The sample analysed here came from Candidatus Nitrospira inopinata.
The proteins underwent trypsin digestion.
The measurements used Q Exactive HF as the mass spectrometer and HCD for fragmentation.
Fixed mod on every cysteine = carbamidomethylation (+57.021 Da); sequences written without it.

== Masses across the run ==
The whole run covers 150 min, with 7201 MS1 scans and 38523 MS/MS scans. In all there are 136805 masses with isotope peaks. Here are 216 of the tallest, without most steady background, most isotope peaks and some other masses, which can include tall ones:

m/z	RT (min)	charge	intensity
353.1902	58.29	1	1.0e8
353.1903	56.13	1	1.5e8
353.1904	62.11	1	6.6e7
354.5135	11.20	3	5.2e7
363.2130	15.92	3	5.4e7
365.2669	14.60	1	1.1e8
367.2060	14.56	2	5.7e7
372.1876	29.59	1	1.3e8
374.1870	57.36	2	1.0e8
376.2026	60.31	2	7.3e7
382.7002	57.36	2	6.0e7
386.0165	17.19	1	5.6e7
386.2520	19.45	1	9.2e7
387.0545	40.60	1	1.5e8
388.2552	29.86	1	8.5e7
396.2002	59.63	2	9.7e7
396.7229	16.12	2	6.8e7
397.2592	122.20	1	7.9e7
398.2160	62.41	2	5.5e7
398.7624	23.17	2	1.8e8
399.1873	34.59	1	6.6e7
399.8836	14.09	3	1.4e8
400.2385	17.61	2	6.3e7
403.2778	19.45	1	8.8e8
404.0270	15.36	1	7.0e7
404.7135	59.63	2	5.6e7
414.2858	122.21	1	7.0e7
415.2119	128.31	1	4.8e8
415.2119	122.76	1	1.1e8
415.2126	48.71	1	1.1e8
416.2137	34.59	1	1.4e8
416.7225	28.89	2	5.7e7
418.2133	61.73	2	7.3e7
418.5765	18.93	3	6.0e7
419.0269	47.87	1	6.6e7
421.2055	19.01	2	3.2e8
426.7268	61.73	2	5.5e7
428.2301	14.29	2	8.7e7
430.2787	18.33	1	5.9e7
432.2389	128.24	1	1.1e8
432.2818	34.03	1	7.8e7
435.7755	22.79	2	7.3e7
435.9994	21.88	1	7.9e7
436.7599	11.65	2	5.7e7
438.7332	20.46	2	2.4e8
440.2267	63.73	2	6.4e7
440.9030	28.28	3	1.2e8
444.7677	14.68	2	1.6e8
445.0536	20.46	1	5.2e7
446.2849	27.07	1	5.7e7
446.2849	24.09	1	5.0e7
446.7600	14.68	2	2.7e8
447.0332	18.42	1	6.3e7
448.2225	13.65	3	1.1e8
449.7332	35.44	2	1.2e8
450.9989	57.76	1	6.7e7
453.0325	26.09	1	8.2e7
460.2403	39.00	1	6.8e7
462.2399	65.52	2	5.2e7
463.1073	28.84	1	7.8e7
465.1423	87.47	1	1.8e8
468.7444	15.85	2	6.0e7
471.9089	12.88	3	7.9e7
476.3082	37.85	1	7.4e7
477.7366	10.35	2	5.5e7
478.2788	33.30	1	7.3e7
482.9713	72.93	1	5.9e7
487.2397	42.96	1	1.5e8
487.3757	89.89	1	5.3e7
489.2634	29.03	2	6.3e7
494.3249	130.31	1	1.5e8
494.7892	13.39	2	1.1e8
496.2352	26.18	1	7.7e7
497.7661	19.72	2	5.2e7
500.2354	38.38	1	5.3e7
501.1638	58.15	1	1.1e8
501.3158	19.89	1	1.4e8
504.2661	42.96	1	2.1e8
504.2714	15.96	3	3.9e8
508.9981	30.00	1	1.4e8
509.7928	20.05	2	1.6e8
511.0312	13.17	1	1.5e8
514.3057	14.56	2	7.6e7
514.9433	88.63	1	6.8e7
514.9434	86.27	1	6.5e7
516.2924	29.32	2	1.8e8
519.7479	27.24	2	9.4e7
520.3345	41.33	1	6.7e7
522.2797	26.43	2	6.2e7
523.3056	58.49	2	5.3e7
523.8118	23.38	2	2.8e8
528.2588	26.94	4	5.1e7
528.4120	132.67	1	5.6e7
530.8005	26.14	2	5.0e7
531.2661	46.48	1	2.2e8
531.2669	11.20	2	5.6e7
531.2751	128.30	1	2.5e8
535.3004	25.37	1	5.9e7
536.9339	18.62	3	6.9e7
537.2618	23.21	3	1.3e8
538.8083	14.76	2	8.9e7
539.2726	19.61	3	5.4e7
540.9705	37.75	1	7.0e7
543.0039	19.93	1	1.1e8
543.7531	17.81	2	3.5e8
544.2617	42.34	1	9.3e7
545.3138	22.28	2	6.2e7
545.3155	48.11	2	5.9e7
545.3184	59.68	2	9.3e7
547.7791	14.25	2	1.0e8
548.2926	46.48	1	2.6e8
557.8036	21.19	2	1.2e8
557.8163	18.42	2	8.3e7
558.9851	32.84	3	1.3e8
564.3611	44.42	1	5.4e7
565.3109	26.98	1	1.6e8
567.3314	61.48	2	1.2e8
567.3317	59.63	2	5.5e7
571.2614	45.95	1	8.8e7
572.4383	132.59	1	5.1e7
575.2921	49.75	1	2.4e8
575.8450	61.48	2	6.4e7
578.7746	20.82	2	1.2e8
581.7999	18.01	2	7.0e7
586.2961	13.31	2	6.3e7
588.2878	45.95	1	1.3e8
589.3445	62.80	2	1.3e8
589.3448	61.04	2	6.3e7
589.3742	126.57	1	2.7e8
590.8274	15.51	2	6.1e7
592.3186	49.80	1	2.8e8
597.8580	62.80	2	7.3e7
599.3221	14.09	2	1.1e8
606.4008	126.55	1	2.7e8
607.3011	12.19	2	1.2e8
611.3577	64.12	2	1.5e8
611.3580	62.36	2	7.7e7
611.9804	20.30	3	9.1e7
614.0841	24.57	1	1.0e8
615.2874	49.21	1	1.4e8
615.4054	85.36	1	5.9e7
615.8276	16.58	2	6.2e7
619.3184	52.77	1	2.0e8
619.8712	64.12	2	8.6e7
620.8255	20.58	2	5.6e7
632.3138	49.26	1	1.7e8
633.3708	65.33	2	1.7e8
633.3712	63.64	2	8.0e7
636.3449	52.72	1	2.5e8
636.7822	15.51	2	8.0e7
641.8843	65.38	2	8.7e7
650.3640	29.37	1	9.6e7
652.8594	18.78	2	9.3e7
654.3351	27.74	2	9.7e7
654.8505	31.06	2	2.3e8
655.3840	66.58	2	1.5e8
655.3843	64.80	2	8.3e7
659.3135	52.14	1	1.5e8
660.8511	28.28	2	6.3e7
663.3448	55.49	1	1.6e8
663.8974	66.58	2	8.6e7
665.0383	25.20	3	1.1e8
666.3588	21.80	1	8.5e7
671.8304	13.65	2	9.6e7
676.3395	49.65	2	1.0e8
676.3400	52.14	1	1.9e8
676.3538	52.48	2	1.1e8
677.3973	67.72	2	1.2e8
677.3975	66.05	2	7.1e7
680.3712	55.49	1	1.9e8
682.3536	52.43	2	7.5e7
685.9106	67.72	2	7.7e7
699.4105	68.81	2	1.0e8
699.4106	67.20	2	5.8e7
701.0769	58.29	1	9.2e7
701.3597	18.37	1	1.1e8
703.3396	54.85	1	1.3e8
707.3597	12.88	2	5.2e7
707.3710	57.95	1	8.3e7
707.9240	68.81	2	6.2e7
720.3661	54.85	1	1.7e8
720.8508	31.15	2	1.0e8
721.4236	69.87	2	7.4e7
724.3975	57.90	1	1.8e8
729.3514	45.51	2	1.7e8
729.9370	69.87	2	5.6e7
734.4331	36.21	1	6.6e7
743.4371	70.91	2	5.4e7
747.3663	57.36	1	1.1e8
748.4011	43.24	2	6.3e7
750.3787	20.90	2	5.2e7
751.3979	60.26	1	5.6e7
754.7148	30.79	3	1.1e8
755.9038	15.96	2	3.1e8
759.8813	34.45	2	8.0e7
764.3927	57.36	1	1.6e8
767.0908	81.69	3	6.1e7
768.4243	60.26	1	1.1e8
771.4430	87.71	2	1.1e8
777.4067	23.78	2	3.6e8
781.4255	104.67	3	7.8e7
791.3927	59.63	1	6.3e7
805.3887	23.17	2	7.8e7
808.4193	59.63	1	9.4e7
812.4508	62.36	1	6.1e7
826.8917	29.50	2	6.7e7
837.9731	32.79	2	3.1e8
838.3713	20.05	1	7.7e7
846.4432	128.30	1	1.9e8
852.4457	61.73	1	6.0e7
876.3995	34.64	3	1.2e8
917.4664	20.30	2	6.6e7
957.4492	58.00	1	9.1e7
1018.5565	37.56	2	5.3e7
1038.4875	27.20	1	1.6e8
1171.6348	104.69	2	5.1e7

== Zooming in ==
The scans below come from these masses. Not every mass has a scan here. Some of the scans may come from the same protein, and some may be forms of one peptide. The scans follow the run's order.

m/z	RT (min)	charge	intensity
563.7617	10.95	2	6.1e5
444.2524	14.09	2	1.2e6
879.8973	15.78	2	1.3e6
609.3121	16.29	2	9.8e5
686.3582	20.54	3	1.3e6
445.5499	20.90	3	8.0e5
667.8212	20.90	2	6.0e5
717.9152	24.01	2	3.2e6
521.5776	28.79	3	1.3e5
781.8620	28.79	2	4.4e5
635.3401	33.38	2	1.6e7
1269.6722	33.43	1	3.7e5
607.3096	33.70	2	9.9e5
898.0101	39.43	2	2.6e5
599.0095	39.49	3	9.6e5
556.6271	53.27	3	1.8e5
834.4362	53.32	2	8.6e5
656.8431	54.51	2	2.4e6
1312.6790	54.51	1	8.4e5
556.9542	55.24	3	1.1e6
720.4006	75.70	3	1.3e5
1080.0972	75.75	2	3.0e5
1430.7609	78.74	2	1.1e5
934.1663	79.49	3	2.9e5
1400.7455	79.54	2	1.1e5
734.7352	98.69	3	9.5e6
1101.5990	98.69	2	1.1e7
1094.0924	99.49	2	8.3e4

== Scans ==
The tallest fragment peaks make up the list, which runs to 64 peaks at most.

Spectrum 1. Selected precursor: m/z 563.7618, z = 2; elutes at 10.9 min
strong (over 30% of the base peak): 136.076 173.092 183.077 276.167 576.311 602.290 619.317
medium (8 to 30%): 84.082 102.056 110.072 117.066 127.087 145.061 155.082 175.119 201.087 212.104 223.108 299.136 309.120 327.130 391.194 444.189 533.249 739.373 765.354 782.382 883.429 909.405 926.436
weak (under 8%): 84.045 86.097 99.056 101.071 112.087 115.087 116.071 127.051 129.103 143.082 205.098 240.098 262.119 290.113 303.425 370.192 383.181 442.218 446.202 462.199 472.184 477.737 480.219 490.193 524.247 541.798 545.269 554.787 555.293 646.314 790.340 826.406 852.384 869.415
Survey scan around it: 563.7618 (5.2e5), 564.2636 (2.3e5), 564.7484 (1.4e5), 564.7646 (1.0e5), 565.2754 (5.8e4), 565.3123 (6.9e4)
Proposed sequence: unknown

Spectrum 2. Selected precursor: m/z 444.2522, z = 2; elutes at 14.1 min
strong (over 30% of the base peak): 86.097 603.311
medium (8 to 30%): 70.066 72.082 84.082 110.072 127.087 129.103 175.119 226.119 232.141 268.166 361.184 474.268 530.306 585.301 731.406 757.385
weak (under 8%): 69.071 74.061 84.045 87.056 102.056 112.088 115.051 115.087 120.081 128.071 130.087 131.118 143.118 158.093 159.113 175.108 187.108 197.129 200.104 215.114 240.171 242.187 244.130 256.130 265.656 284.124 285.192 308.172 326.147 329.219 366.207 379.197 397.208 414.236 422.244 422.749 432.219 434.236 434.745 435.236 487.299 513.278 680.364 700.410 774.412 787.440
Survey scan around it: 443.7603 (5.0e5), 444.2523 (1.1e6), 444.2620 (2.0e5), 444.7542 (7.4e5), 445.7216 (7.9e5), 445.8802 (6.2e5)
Proposed sequence: (+43.01)-IKEIEGR
Reliability: 0.70
Other contenders: IK(+43.01)EIEGR, probability 0.15
Localization is not certain.
Protein: Serine--tRNA ligase (serS, A0A0S4KWS0, Candidatus Nitrospira)
Peak annotations, taking the likeliest candidate: imm(E-H2O) at 84.045, imm(K-NH3) at 84.082, imm(L/I) at 86.097, imm(E) at 102.056, imm(R-NH3) at 112.088, a1 at 129.103, y1-NH3 at 158.093, y1 at 175.119, y2-NH3 at 215.114, y2 at 232.141, b2-NH3 at 268.166, b2 at 285.192, y3 at 361.184, y6(2+) at 366.207, b3-NH3 at 397.208, b3 at 414.236, y4 at 474.268, y5-H2O at 585.301, y5 at 603.311, y6 at 731.406

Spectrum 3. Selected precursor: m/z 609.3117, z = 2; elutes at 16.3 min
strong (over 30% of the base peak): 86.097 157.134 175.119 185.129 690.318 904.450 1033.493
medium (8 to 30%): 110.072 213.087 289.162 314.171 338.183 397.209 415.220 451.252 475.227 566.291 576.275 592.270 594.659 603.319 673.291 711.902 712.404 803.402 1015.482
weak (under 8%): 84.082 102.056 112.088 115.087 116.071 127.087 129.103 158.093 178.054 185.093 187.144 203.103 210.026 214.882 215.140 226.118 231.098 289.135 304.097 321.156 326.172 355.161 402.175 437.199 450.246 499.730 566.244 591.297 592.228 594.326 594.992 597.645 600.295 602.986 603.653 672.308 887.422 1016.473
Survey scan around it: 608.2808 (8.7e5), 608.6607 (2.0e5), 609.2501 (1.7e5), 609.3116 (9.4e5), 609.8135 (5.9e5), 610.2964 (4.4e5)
Proposed sequence: AIETINTGENR
Reliability: 0.99
Protein: Putative Response regulator, CheY-like (NITINOP_1548, A0A0S4KVV2, Candidatus Nitrospira)
Peak annotations: imm(L/I) at 86.097, imm(E) at 102.056, imm(R-NH3) at 112.088, a2 at 157.134, y1-NH3 at 158.093, y1 at 175.119, b2 at 185.129, internal TI-CO at 187.144, internal ET-CO at 203.103, internal ET-H2O at 213.087, internal TI at 215.140, internal ET at 231.098, y2 at 289.162, b3 at 314.171, b4-H2O at 397.209, b4 at 415.220, y4 at 475.227, y5 at 576.275, y6-H2O at 672.308, y6-NH3 at 673.291, y6 at 690.318, y7 at 803.402, y8-NH3 at 887.422, y8 at 904.450, y9-H2O at 1015.482, y9-NH3 at 1016.473, y9 at 1033.493

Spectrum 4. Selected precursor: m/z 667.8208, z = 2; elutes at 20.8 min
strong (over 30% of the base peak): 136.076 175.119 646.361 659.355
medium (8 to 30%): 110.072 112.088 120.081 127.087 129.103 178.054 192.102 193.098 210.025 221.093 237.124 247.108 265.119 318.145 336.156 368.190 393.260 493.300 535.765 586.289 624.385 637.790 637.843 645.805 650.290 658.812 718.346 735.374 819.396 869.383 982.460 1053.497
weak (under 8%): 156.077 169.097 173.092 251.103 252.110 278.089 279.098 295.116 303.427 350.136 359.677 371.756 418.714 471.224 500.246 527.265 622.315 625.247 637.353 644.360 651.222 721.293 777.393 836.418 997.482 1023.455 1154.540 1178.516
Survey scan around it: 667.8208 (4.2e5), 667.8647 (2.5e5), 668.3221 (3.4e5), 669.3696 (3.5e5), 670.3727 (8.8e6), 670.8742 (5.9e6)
Proposed sequence: YTAYTPCFRR
Reliability: 0.95
Protein: Serine--tRNA ligase (serS, A0A0S4KWS0, Candidatus Nitrospira)
Peak annotations: imm(R-NH3) at 112.088, imm(F) at 120.081, imm(Y) at 136.076, internal TA at 173.092, y1 at 175.119, a2 at 237.124, b2-H2O at 247.108, b2 at 265.119, b3-H2O at 318.145, b3 at 336.156, y5-NH3(2+) at 359.677, y5(2+) at 368.190, y6(2+) at 418.714, y7(2+) at 500.246, y8(2+) at 535.765, y9(2+) at 586.289, prec-H2O(2+) at 658.812, y5-NH3 at 718.346, y5 at 735.374, y6-NH3 at 819.396, y6 at 836.418, y7-NH3 at 982.460, y8-NH3 at 1053.497, y9-NH3 at 1154.540

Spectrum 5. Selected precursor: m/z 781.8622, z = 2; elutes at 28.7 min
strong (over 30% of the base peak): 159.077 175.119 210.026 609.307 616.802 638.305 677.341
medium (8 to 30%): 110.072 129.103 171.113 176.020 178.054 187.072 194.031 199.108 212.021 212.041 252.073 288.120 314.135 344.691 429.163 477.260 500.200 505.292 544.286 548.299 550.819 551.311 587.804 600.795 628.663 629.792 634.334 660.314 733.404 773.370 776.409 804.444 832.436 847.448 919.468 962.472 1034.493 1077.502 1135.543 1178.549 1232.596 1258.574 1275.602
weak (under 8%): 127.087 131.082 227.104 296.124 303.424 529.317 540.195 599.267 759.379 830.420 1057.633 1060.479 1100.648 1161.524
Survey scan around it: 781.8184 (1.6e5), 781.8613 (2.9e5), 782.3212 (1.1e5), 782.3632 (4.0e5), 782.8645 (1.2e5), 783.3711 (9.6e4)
Proposed sequence: TGEPTDDAVEAMK(+43.01)R
Reliability: 0.85
Protein: Serine--tRNA ligase (serS, A0A0S4KWS0, Candidatus Nitrospira)
Peak annotations: a2 at 131.082, b2 at 159.077, y1 at 175.119, b3 at 288.120, internal PTD-H2O at 296.124, internal PTD at 314.135, internal PTDD at 429.163, y3 at 477.260, internal PTDDA at 500.200, y4 at 548.299, internal PTDDAV at 599.267, y11-NH3(2+) at 629.792, y11(2+) at 638.305, y5-NH3 at 660.314, y5 at 677.341, y6-NH3 at 759.379, y6 at 776.409, y7-NH3 at 830.420, y7 at 847.448, y8 at 962.472, y9-NH3 at 1060.479, y9 at 1077.502, y10-NH3 at 1161.524, y10 at 1178.549, y11-NH3 at 1258.574, y11 at 1275.602

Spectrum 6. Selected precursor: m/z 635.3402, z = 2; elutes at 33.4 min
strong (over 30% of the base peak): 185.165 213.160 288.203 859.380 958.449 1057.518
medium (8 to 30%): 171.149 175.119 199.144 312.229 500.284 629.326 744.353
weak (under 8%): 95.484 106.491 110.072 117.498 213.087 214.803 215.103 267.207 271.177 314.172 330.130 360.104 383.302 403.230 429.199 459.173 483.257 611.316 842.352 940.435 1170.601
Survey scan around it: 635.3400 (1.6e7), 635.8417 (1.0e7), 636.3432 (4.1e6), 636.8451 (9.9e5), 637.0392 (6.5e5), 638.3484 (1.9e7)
Proposed sequence: VLVVDDEPDIR
Reliability: 0.99
Protein: Putative Response regulator, CheY-like (NITINOP_1548, A0A0S4KVV2, Candidatus Nitrospira)
Peak annotations: internal VV-CO at 171.149, y1 at 175.119, a2 at 185.165, internal VV at 199.144, internal PD at 213.087, b2 at 213.160, internal VD at 215.103, y2-NH3 at 271.177, y2 at 288.203, b3 at 312.229, internal VVD at 314.172, internal VDD at 330.130, internal DDE at 360.104, y3 at 403.230, internal VVDD at 429.199, internal VDDE at 459.173, y4-NH3 at 483.257, y4 at 500.284, y5-H2O at 611.316, y5 at 629.326, y6 at 744.353, y7-NH3 at 842.352, y7 at 859.380, y8-H2O at 940.435, y8 at 958.449, y9 at 1057.518, y10 at 1170.601

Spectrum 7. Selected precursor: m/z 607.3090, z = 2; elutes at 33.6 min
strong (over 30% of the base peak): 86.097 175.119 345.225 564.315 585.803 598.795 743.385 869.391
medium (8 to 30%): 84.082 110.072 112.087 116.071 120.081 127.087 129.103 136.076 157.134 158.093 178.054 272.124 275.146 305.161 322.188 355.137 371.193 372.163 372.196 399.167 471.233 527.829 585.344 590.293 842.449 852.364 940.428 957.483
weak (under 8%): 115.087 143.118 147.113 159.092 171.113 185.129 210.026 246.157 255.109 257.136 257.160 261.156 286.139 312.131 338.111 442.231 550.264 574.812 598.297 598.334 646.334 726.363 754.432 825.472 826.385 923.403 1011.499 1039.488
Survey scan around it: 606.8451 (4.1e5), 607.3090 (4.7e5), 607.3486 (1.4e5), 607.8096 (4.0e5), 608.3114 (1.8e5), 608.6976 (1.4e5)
Proposed sequence: (+43.01)-GRDVPWDAVR
Reliability: 0.85
Protein: Serine--tRNA ligase (serS, A0A0S4KWS0, Candidatus Nitrospira)
Peak annotations: imm(R-NH3) at 112.087, internal AV-CO at 143.118, y1-NH3 at 158.093, imm(W) at 159.092, internal AV at 171.113, y1 at 175.119, b2 at 257.136, y2-NH3 at 257.160, internal DAV at 286.139, y3 at 345.225, b3-NH3 at 355.137, b3 at 372.163, y6(2+) at 372.196, internal PWD at 399.167, b4 at 471.233, prec-NH3(2+) at 598.795, y5 at 646.334, y6-NH3 at 726.363, y6 at 743.385, y7 at 842.449, b7-NH3 at 852.364, b7 at 869.391, b8-NH3 at 923.403, b8 at 940.428, y8 at 957.483, a9 at 1011.499, b9 at 1039.488

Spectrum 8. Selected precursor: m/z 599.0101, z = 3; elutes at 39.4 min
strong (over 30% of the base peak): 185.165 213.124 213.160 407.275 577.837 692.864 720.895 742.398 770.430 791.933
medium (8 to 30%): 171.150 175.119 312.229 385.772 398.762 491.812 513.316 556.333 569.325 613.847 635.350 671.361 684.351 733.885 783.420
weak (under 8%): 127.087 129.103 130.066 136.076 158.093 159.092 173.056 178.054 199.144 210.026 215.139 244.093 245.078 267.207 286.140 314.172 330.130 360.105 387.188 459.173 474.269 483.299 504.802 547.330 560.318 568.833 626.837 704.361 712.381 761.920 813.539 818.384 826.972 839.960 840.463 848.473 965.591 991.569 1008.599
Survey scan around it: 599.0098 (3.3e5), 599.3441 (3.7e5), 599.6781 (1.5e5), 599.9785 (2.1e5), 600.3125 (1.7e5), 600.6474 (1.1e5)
Relative to scan 6, the neutral mass is about 525.34 Da heavier. The peaks in common include scan 6's b2, b3 and y1. Moved by the same mass: that scan's y2 to 813.539 (y6 here).
Proposed sequence: VLVVDDEPDIRK(+43.01)VVR
Reliability: 0.85
Protein: Putative Response regulator, CheY-like (NITINOP_1548, A0A0S4KVV2, Candidatus Nitrospira)
Peak annotations: y1-NH3 at 158.093, internal VV-CO at 171.150, y1 at 175.119, a2 at 185.165, internal VV at 199.144, b2 at 213.160, internal DE at 245.078, b3 at 312.229, internal VVD at 314.172, internal VDD at 330.130, internal DDE at 360.105, y6-NH3(2+) at 398.762, y6(2+) at 407.275, internal VDDE at 459.173, y8-NH3(2+) at 504.802, y8(2+) at 513.316, y9-H2O(2+) at 568.833, y9-NH3(2+) at 569.325, y9(2+) at 577.837, y10-NH3(2+) at 626.837, y10(2+) at 635.350, y11-NH3(2+) at 684.351, y11(2+) at 692.864, y12-NH3(2+) at 733.885, y12(2+) at 742.398, y13-NH3(2+) at 783.420, y13(2+) at 791.933, y6 at 813.539, y14-NH3(2+) at 839.960, y14-NH3(2+) isotope at 840.463, y14(2+) at 848.473, y8-NH3 at 1008.599

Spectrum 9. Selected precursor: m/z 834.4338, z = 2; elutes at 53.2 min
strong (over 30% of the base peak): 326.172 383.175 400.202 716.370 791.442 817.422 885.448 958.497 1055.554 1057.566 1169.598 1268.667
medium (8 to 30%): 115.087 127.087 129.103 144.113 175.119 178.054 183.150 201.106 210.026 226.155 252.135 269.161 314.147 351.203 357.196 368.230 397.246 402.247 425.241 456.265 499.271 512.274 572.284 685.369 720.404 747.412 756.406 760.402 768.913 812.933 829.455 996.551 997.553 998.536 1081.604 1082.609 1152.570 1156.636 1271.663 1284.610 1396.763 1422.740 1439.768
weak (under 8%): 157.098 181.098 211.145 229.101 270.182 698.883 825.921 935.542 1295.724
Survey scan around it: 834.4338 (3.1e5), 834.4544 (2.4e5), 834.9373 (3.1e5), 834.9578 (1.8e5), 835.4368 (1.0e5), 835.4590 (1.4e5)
Proposed sequence: MPK(+43.01)VNGIEAISYFR
Reliability: 0.85
Protein: Putative Response regulator, CheY-like (NITINOP_1548, A0A0S4KVV2, Candidatus Nitrospira)
Peak annotations: y1 at 175.119, a2 at 201.106, b2 at 229.101, internal PK(+43.01) at 269.161, internal PK(+43.01)V at 368.230, b3-NH3 at 383.175, b3 at 400.202, b4 at 499.271, y4 at 572.284, y5 at 685.369, y6 at 756.406, y13-NH3(2+) at 760.402, y13(2+) at 768.913, prec-NH3(2+) at 825.921, y7 at 885.448, y8 at 998.536, y9 at 1055.554, y10-NH3 at 1152.570, y10 at 1169.598, y11 at 1268.667, y12-NH3 at 1422.740, y12 at 1439.768

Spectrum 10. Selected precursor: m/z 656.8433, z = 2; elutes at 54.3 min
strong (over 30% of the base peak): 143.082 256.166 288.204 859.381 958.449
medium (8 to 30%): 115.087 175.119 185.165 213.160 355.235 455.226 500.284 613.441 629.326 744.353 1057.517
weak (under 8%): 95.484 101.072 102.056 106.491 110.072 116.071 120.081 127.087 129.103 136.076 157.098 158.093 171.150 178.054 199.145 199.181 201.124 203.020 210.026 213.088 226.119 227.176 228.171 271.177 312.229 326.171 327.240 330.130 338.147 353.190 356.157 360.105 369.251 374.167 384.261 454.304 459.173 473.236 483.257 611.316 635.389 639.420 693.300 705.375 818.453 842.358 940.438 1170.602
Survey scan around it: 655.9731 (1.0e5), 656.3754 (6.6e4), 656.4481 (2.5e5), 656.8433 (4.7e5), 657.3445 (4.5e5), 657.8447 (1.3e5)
Relative to scan 6, this peptide measures about 43.01 Da heavier. The peaks in common include that scan's y2, y4, y5, y6, y7, y8, y9 and y10. Moved by the same mass: scan 6's b2 to 256.166, b3 to 355.235.
Proposed sequence: (+43.01)-VLVVDDEPDIR
Reliability: 0.90
Protein: Putative Response regulator, CheY-like (NITINOP_1548, A0A0S4KVV2, Candidatus Nitrospira)
Peak annotations: imm(E) at 102.056, a1 at 115.087, b1 at 143.082, y1-NH3 at 158.093, internal VV-CO at 171.150, y1 at 175.119, internal LV-CO at 185.165, internal VV at 199.145, internal PD at 213.088, internal LV at 213.160, a2 at 228.171, b2 at 256.166, y2-NH3 at 271.177, y2 at 288.204, internal LVV at 312.229, internal PDI at 326.171, a3 at 327.240, internal VDD at 330.130, b3 at 355.235, internal DDE at 360.105, b4 at 454.304, internal VDDE at 459.173, y4-NH3 at 483.257, y4 at 500.284, y5-H2O at 611.316, y5 at 629.326, y6 at 744.353, y7-NH3 at 842.358, y7 at 859.381, y8-H2O at 940.438, y8 at 958.449, y9 at 1057.517, y10 at 1170.602

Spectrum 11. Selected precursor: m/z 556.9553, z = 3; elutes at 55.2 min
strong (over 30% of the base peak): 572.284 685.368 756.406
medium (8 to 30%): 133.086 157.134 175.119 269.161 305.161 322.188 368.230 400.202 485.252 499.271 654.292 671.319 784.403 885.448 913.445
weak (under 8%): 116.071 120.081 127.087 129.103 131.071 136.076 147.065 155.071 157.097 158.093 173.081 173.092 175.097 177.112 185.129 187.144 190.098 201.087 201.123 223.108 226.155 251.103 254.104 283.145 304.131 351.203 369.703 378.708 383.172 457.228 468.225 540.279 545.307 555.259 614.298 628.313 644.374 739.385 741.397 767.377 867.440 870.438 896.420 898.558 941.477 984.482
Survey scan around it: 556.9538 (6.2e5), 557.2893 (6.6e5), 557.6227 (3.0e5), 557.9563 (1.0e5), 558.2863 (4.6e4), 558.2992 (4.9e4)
Proposed sequence: (+27.99)-M(+15.99)PKVNGIEAISYFR
Reliability: 0.45
Other contenders: M(+15.99)PK(+27.99)VNGIEAISYFR, probability 0.40
Localization is not certain.
Protein: Putative Response regulator, CheY-like (NITINOP_1548, A0A0S4KVV2, Candidatus Nitrospira)
Peak annotations, taking the likeliest candidate: imm(F) at 120.081, imm(Y) at 136.076, internal AI-CO at 157.134, y1-NH3 at 158.093, internal EA-CO at 173.092, y1 at 175.119, internal AI at 185.129, internal EA at 201.087, internal IS at 201.123, internal SY-CO at 223.108, internal PK at 226.155, internal SY at 251.103, y2-NH3 at 305.161, y2 at 322.188, y6-H2O(2+) at 369.703, y6(2+) at 378.708, b3-H2O at 383.172, b8(2+) at 457.228, y3-NH3 at 468.225, y3 at 485.252, b10-H2O(2+) at 540.279, y4-NH3 at 555.259, y4 at 572.284, b5 at 614.298, b6-NH3 at 654.292, b6 at 671.319, y5 at 685.368, y6-NH3 at 739.385, y6 at 756.406, b7-NH3 at 767.377, b7 at 784.403, y7-H2O at 867.440, y7 at 885.448, b8-NH3 at 896.420, b8 at 913.445, b9 at 984.482

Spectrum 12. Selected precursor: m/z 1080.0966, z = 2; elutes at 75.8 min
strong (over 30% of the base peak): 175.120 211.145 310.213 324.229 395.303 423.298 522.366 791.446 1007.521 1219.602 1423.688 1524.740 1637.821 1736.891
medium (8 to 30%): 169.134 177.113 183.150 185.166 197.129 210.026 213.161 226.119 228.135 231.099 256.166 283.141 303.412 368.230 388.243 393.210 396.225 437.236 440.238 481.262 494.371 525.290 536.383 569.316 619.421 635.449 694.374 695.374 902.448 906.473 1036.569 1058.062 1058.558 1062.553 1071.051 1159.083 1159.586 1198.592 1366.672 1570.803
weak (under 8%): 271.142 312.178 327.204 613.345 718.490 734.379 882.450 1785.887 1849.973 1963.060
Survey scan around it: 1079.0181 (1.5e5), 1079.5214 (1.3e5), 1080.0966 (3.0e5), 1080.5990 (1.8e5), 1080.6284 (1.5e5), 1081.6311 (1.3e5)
Proposed sequence: VPLIVLTGFPDTDMATSLLR
Reliability: 0.99
Protein: Putative Response regulator, CheY-like (NITINOP_1548, A0A0S4KVV2, Candidatus Nitrospira)
Peak annotations: a2 at 169.134, y1 at 175.120, internal PL-CO at 183.150, internal IV-CO at 185.166, b2 at 197.129, internal PL at 211.145, internal IV at 213.161, b3 at 310.213, internal PLI at 324.229, a4 at 395.303, b4 at 423.298, a5 at 494.371, b5 at 522.366, internal PLIVL at 536.383, b6 at 635.449, b7-H2O at 718.490, y7 at 791.446, y8 at 906.473, y9 at 1007.521, y11 at 1219.602, y12 at 1366.672, y13 at 1423.688, y14 at 1524.740, y15 at 1637.821, y16 at 1736.891, y17 at 1849.973, y18 at 1963.060

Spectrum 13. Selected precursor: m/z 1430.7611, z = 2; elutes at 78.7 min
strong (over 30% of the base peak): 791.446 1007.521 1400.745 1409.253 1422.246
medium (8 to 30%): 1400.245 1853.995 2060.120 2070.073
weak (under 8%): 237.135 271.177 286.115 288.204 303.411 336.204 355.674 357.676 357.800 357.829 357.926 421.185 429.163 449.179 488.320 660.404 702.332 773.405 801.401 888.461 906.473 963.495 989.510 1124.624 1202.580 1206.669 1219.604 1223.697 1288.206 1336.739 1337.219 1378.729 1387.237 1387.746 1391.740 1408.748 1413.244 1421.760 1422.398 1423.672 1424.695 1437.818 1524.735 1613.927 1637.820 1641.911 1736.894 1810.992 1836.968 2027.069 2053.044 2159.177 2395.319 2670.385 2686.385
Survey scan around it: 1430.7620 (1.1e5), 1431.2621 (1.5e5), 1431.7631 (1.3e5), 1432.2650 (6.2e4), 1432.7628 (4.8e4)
Relative to scan 12, this peptide measures about 701.33 Da heavier. The peaks in common include scan 12's y7, y8, y9, y11, y14, y15 and y16. Moved by the same mass: that scan's b4 to 1124.624 (b9 here), b5 to 1223.697 (b10 here).
Proposed sequence: (+43.01)-QNYPRVPLIVLTGFPDTDMATSLLR
Reliability: 0.75
Protein: Putative Response regulator, CheY-like (NITINOP_1548, A0A0S4KVV2, Candidatus Nitrospira), if the peptide is right
Peak annotations: y2-NH3 at 271.177, b2 at 286.115, y2 at 288.204, a3 at 421.185, internal PDTD at 429.163, b3 at 449.179, y4 at 488.320, y6 at 660.404, b5 at 702.332, a6 at 773.405, y7 at 791.446, b6 at 801.401, y8-H2O at 888.461, y8 at 906.473, y9-H2O at 989.510, y9 at 1007.521, b9 at 1124.624, y11-NH3 at 1202.580, y22(2+) at 1206.669, y11 at 1219.604, b10 at 1223.697, y23(2+) at 1288.206, prec-H2O(2+) at 1421.760, prec-NH3(2+) at 1422.246, b12 at 1437.818, y14 at 1524.735, a14 at 1613.927, y15 at 1637.820, b14 at 1641.911, y16 at 1736.894, b16-NH3 at 1836.968, b16 at 1853.995, b18-NH3 at 2053.044, y19 at 2060.120, b18 at 2070.073, y20 at 2159.177, y22-NH3 at 2395.319, b24 at 2686.385

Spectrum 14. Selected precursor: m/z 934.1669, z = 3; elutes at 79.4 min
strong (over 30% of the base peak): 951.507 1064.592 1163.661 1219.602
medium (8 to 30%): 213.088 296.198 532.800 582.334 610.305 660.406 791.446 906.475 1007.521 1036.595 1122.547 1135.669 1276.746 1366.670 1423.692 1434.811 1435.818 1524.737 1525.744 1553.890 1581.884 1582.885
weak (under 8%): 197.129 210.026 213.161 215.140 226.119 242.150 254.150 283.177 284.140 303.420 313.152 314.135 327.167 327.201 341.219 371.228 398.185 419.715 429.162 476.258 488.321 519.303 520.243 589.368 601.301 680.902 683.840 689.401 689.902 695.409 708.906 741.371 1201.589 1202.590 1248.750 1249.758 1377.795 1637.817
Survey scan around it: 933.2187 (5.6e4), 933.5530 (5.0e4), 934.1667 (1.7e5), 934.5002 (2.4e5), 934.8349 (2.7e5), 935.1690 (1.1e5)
Relative to scan 12, this peptide measures about 641.30 Da heavier. Shared peaks include scan 12's y7, y8, y9, y11, y12, y13, y14 and y15. Shifted by that mass: scan 12's b3 to 951.507 (b8 here), b4 to 1064.592 (b9 here), b5 to 1163.661 (b10 here), b6 to 1276.746 (b11 here).
Proposed sequence: (-17.03)-QNYPRVPLIVLTGFPDTDMATSLLR
Reliability: 0.99
Protein: Putative Response regulator, CheY-like (NITINOP_1548, A0A0S4KVV2, Candidatus Nitrospira)
Peak annotations: internal VP at 197.129, internal PD at 213.088, internal IV at 213.161, internal LT at 215.140, internal PDT at 314.135, internal VLTG at 371.228, b7(2+) at 419.715, internal PDTD at 429.162, b8(2+) at 476.258, y4 at 488.321, b9(2+) at 532.800, b10(2+) at 582.334, y5 at 589.368, y11-H2O(2+) at 601.301, y11(2+) at 610.305, y6 at 660.406, y12(2+) at 683.840, b12(2+) at 689.401, b12(2+) isotope at 689.902, b13-H2O(2+) at 708.906, b6 at 741.371, y7 at 791.446, y8 at 906.475, b8 at 951.507, y9 at 1007.521, a9 at 1036.595, b9 at 1064.592, y10 at 1122.547, a10 at 1135.669, b10 at 1163.661, y11-H2O at 1201.589, y11-H2O isotope at 1202.590, y11 at 1219.602, a11 at 1248.750, a11 isotope at 1249.758, b11 at 1276.746, y12 at 1366.670, b12 at 1377.795, y13 at 1423.692, b13 at 1434.811, b13 isotope at 1435.818, y14 at 1524.737, y14 isotope at 1525.744, a14 at 1553.890, b14 at 1581.884, b14 isotope at 1582.885, y15 at 1637.817

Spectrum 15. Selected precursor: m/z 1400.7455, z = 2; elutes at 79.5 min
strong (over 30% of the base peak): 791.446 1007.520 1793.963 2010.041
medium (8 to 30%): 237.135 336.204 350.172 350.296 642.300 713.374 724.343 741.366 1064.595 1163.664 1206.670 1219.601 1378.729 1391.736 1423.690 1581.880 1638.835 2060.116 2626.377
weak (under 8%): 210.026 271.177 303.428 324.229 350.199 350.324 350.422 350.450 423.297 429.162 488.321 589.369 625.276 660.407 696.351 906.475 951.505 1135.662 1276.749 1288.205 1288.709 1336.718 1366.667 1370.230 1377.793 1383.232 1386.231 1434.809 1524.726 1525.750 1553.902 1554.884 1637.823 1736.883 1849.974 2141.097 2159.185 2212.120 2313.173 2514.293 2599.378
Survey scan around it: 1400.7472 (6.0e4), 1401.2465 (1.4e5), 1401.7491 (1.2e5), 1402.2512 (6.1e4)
Same neutral mass as scan 14, at another charge and at about the same time. The peaks in common include that scan's y7, y8, y9, y11, y12, y13, y14 and y15.
Proposed sequence: (-17.03)-QNYPRVPLIVLTGFPDTDMATSLLR
Reliability: 0.99
Protein: Putative Response regulator, CheY-like (NITINOP_1548, A0A0S4KVV2, Candidatus Nitrospira)
Peak annotations: y2-NH3 at 271.177, internal PLI at 324.229, internal VPLI at 423.297, internal PDTD at 429.162, y4 at 488.321, y5 at 589.369, b5-NH3 at 625.276, b5 at 642.300, y6 at 660.407, a6 at 713.374, b6-NH3 at 724.343, b6 at 741.366, y7 at 791.446, y8 at 906.475, b8 at 951.505, y9 at 1007.520, b9 at 1064.595, a10 at 1135.662, b10 at 1163.664, y22(2+) at 1206.670, y11 at 1219.601, b11 at 1276.749, y23(2+) at 1288.205, y23(2+) isotope at 1288.709, y24-NH3(2+) at 1336.718, y12 at 1366.667, b12 at 1377.793, prec-H2O(2+) at 1391.736, y13 at 1423.690, b13 at 1434.809, y14 at 1524.726, b14 at 1581.880, y15 at 1637.823, y15 isotope at 1638.835, y16 at 1736.883, b16 at 1793.963, y17 at 1849.974, b18 at 2010.041, y19 at 2060.116, b19 at 2141.097, y20 at 2159.185, b20 at 2212.120, b21 at 2313.173, b24 at 2626.377

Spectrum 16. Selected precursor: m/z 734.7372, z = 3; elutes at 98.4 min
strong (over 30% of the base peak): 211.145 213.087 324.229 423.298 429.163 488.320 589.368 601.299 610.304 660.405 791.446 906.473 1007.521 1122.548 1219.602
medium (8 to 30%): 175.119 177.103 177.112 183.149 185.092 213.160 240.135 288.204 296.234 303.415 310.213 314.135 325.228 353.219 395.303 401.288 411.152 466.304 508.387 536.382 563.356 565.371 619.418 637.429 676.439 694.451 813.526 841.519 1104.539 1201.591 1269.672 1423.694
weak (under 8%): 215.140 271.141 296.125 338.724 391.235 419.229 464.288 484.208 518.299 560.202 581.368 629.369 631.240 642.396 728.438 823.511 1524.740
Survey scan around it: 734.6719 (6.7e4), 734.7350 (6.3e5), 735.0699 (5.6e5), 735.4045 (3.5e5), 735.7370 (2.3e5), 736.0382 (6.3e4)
Relative to scan 12, the neutral mass is about 43.01 Da heavier. Recurring here: scan 12's y1, y7, y8, y9, y11, y13 and y14. Shifted by that mass: that scan's b2 to 240.135, b3 to 353.219, b4 to 466.304, b5 to 565.371.
Proposed sequence: (+43.01)-VPLIVLTGFPDTDMATSLLR
Reliability: 0.65
Protein: Putative Response regulator, CheY-like (NITINOP_1548, A0A0S4KVV2, Candidatus Nitrospira), if the peptide is right
Peak annotations: y1 at 175.119, internal PL-CO at 183.149, internal PD-CO at 185.092, internal PL at 211.145, internal PD at 213.087, internal IV at 213.160, internal LT at 215.140, b2 at 240.135, y2 at 288.204, internal PDT-H2O at 296.125, internal PDT at 314.135, internal PLI at 324.229, a3 at 325.228, b3 at 353.219, y3 at 401.288, internal LTGF at 419.229, internal PLIV at 423.298, internal PDTD at 429.163, b4 at 466.304, y4 at 488.320, internal PLIVL at 536.382, internal PDTDM at 560.202, b5 at 565.371, y5 at 589.368, y11-H2O(2+) at 601.299, y11(2+) at 610.304, internal PDTDMA at 631.240, internal PLIVLT at 637.429, y6-H2O at 642.396, y6 at 660.405, y7 at 791.446, y8 at 906.473, y9 at 1007.521, y10-H2O at 1104.539, y10 at 1122.548, y11-H2O at 1201.591, y11 at 1219.602, y13 at 1423.694, y14 at 1524.740

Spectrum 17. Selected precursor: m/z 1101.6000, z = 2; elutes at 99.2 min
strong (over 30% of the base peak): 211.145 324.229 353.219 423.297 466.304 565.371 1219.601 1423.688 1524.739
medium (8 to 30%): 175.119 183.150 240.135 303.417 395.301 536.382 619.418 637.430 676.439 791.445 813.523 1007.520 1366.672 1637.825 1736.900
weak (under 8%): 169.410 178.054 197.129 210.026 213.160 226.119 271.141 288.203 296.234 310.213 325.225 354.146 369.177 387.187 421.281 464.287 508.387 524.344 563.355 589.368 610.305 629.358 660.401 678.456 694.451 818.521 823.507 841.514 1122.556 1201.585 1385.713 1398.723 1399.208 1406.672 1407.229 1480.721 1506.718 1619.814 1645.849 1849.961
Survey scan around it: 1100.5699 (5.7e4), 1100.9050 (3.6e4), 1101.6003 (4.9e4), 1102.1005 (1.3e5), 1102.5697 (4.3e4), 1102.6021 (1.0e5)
Compared with scan 12, this peptide measures about 43.01 Da heavier. Shared peaks include that scan's y9, y11, y12, y13, y14, y15, y16 and y17. Shifted by that mass: that scan's b2 to 240.135, b3 to 353.219, b4 to 466.304, b5 to 565.371, b6 to 678.456.
Proposed sequence: (+43.01)-VPLIVLTGFPDTDMATSLLR
Reliability: 0.85
Protein: Putative Response regulator, CheY-like (NITINOP_1548, A0A0S4KVV2, Candidatus Nitrospira)
Peak annotations: y1 at 175.119, internal PL-CO at 183.150, internal PL at 211.145, internal IV at 213.160, b2 at 240.135, y2 at 288.203, internal PLI at 324.229, a3 at 325.225, b3 at 353.219, internal PLIV at 423.297, b4 at 466.304, internal PLIVL at 536.382, b5 at 565.371, y5 at 589.368, y11(2+) at 610.305, internal PLIVLT at 637.430, y6 at 660.401, b6 at 678.456, y7 at 791.445, b8-H2O at 818.521, y9 at 1007.520, y10 at 1122.556, y11-H2O at 1201.585, y11 at 1219.601, y12 at 1366.672, y13-NH3 at 1406.672, y13 at 1423.688, y14-H2O at 1506.718, y14 at 1524.739, y15-H2O at 1619.814, y15 at 1637.825, y16 at 1736.900, y17 at 1849.961

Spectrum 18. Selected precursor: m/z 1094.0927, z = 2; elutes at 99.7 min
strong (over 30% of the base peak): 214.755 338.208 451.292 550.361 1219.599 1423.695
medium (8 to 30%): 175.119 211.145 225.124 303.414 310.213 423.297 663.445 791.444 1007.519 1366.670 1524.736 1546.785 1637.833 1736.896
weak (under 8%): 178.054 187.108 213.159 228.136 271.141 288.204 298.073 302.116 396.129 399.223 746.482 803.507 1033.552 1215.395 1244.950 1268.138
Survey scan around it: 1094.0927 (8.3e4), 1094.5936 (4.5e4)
Against scan 12, this peptide measures about 27.99 Da heavier. Recurring here: that scan's y7, y9, y11, y12, y13, y14, y15 and y16. Shifted by that mass: that scan's b2 to 225.124, b3 to 338.208, b4 to 451.292, b5 to 550.361, b6 to 663.445.
Proposed sequence: (+27.99)-VPLIVLTGFPDTDMATSLLR
Reliability: 0.90
Protein: Putative Response regulator, CheY-like (NITINOP_1548, A0A0S4KVV2, Candidatus Nitrospira)
Peak annotations: y1 at 175.119, internal PL at 211.145, internal IV at 213.159, b2 at 225.124, y2 at 288.204, a3 at 310.213, b3 at 338.208, a4 at 423.297, b4 at 451.292, b5 at 550.361, b6 at 663.445, b7-H2O at 746.482, y7 at 791.444, b8-H2O at 803.507, y9 at 1007.519, y11 at 1219.599, y12 at 1366.670, y13 at 1423.695, y14 at 1524.736, y15 at 1637.833, y16 at 1736.896

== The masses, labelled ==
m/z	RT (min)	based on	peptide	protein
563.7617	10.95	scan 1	unassigned	-
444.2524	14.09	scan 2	(+43.01)-IKEIEGR (site uncertain)	serS
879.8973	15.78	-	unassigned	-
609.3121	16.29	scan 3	AIETINTGENR	Putative Response regulator, CheY-like (A0A0S4KVV2)
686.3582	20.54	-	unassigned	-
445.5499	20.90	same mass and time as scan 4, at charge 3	YTAYTPCFRR	serS
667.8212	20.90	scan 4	YTAYTPCFRR	serS
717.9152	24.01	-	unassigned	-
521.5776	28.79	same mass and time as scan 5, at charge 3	TGEPTDDAVEAMK(+43.01)R	serS
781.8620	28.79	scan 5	TGEPTDDAVEAMK(+43.01)R	serS
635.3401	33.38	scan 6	VLVVDDEPDIR	Putative Response regulator, CheY-like (A0A0S4KVV2)
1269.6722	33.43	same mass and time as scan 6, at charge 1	VLVVDDEPDIR	Putative Response regulator, CheY-like (A0A0S4KVV2)
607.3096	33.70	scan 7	(+43.01)-GRDVPWDAVR	serS
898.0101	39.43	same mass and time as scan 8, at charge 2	VLVVDDEPDIRK(+43.01)VVR	Putative Response regulator, CheY-like (A0A0S4KVV2)
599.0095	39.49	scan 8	VLVVDDEPDIRK(+43.01)VVR	Putative Response regulator, CheY-like (A0A0S4KVV2)
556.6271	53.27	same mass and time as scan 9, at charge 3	MPK(+43.01)VNGIEAISYFR	Putative Response regulator, CheY-like (A0A0S4KVV2)
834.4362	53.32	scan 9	MPK(+43.01)VNGIEAISYFR	Putative Response regulator, CheY-like (A0A0S4KVV2)
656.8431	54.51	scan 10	(+43.01)-VLVVDDEPDIR	Putative Response regulator, CheY-like (A0A0S4KVV2)
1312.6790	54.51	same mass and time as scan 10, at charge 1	(+43.01)-VLVVDDEPDIR	Putative Response regulator, CheY-like (A0A0S4KVV2)
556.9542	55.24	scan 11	(+27.99)-M(+15.99)PKVNGIEAISYFR (site uncertain)	Putative Response regulator, CheY-like (A0A0S4KVV2)
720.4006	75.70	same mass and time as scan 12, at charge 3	VPLIVLTGFPDTDMATSLLR	Putative Response regulator, CheY-like (A0A0S4KVV2)
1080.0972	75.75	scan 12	VPLIVLTGFPDTDMATSLLR	Putative Response regulator, CheY-like (A0A0S4KVV2)
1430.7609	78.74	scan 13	(+43.01)-QNYPRVPLIVLTGFPDTDMATSLLR (uncertain)	Putative Response regulator, CheY-like (A0A0S4KVV2), if the peptide is right
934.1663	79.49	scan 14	(-17.03)-QNYPRVPLIVLTGFPDTDMATSLLR	Putative Response regulator, CheY-like (A0A0S4KVV2)
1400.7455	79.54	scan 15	(-17.03)-QNYPRVPLIVLTGFPDTDMATSLLR	Putative Response regulator, CheY-like (A0A0S4KVV2)
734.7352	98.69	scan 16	(+43.01)-VPLIVLTGFPDTDMATSLLR (uncertain)	Putative Response regulator, CheY-like (A0A0S4KVV2), if the peptide is right
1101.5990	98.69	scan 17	(+43.01)-VPLIVLTGFPDTDMATSLLR	Putative Response regulator, CheY-like (A0A0S4KVV2)
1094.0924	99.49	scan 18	(+27.99)-VPLIVLTGFPDTDMATSLLR	Putative Response regulator, CheY-like (A0A0S4KVV2)

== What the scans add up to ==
- Scans 2, 4, 5 and 7: 4 peptides of Serine--tRNA ligase (serS, A0A0S4KWS0, Candidatus Nitrospira). These scans cover residues 22-31, 64-77, 82-88 and 253-262 of its 426 residues.
- Scans 3, 6, 8, 9, 10, 11, 12, 14, 15, 17 and 18: 6 peptides of Putative Response regulator, CheY-like (NITINOP_1548, A0A0S4KVV2, Candidatus Nitrospira). These scans cover residues 19-33, 52-62 and 74-112 of its 144 residues. Scans 13 and 16 may belong here too.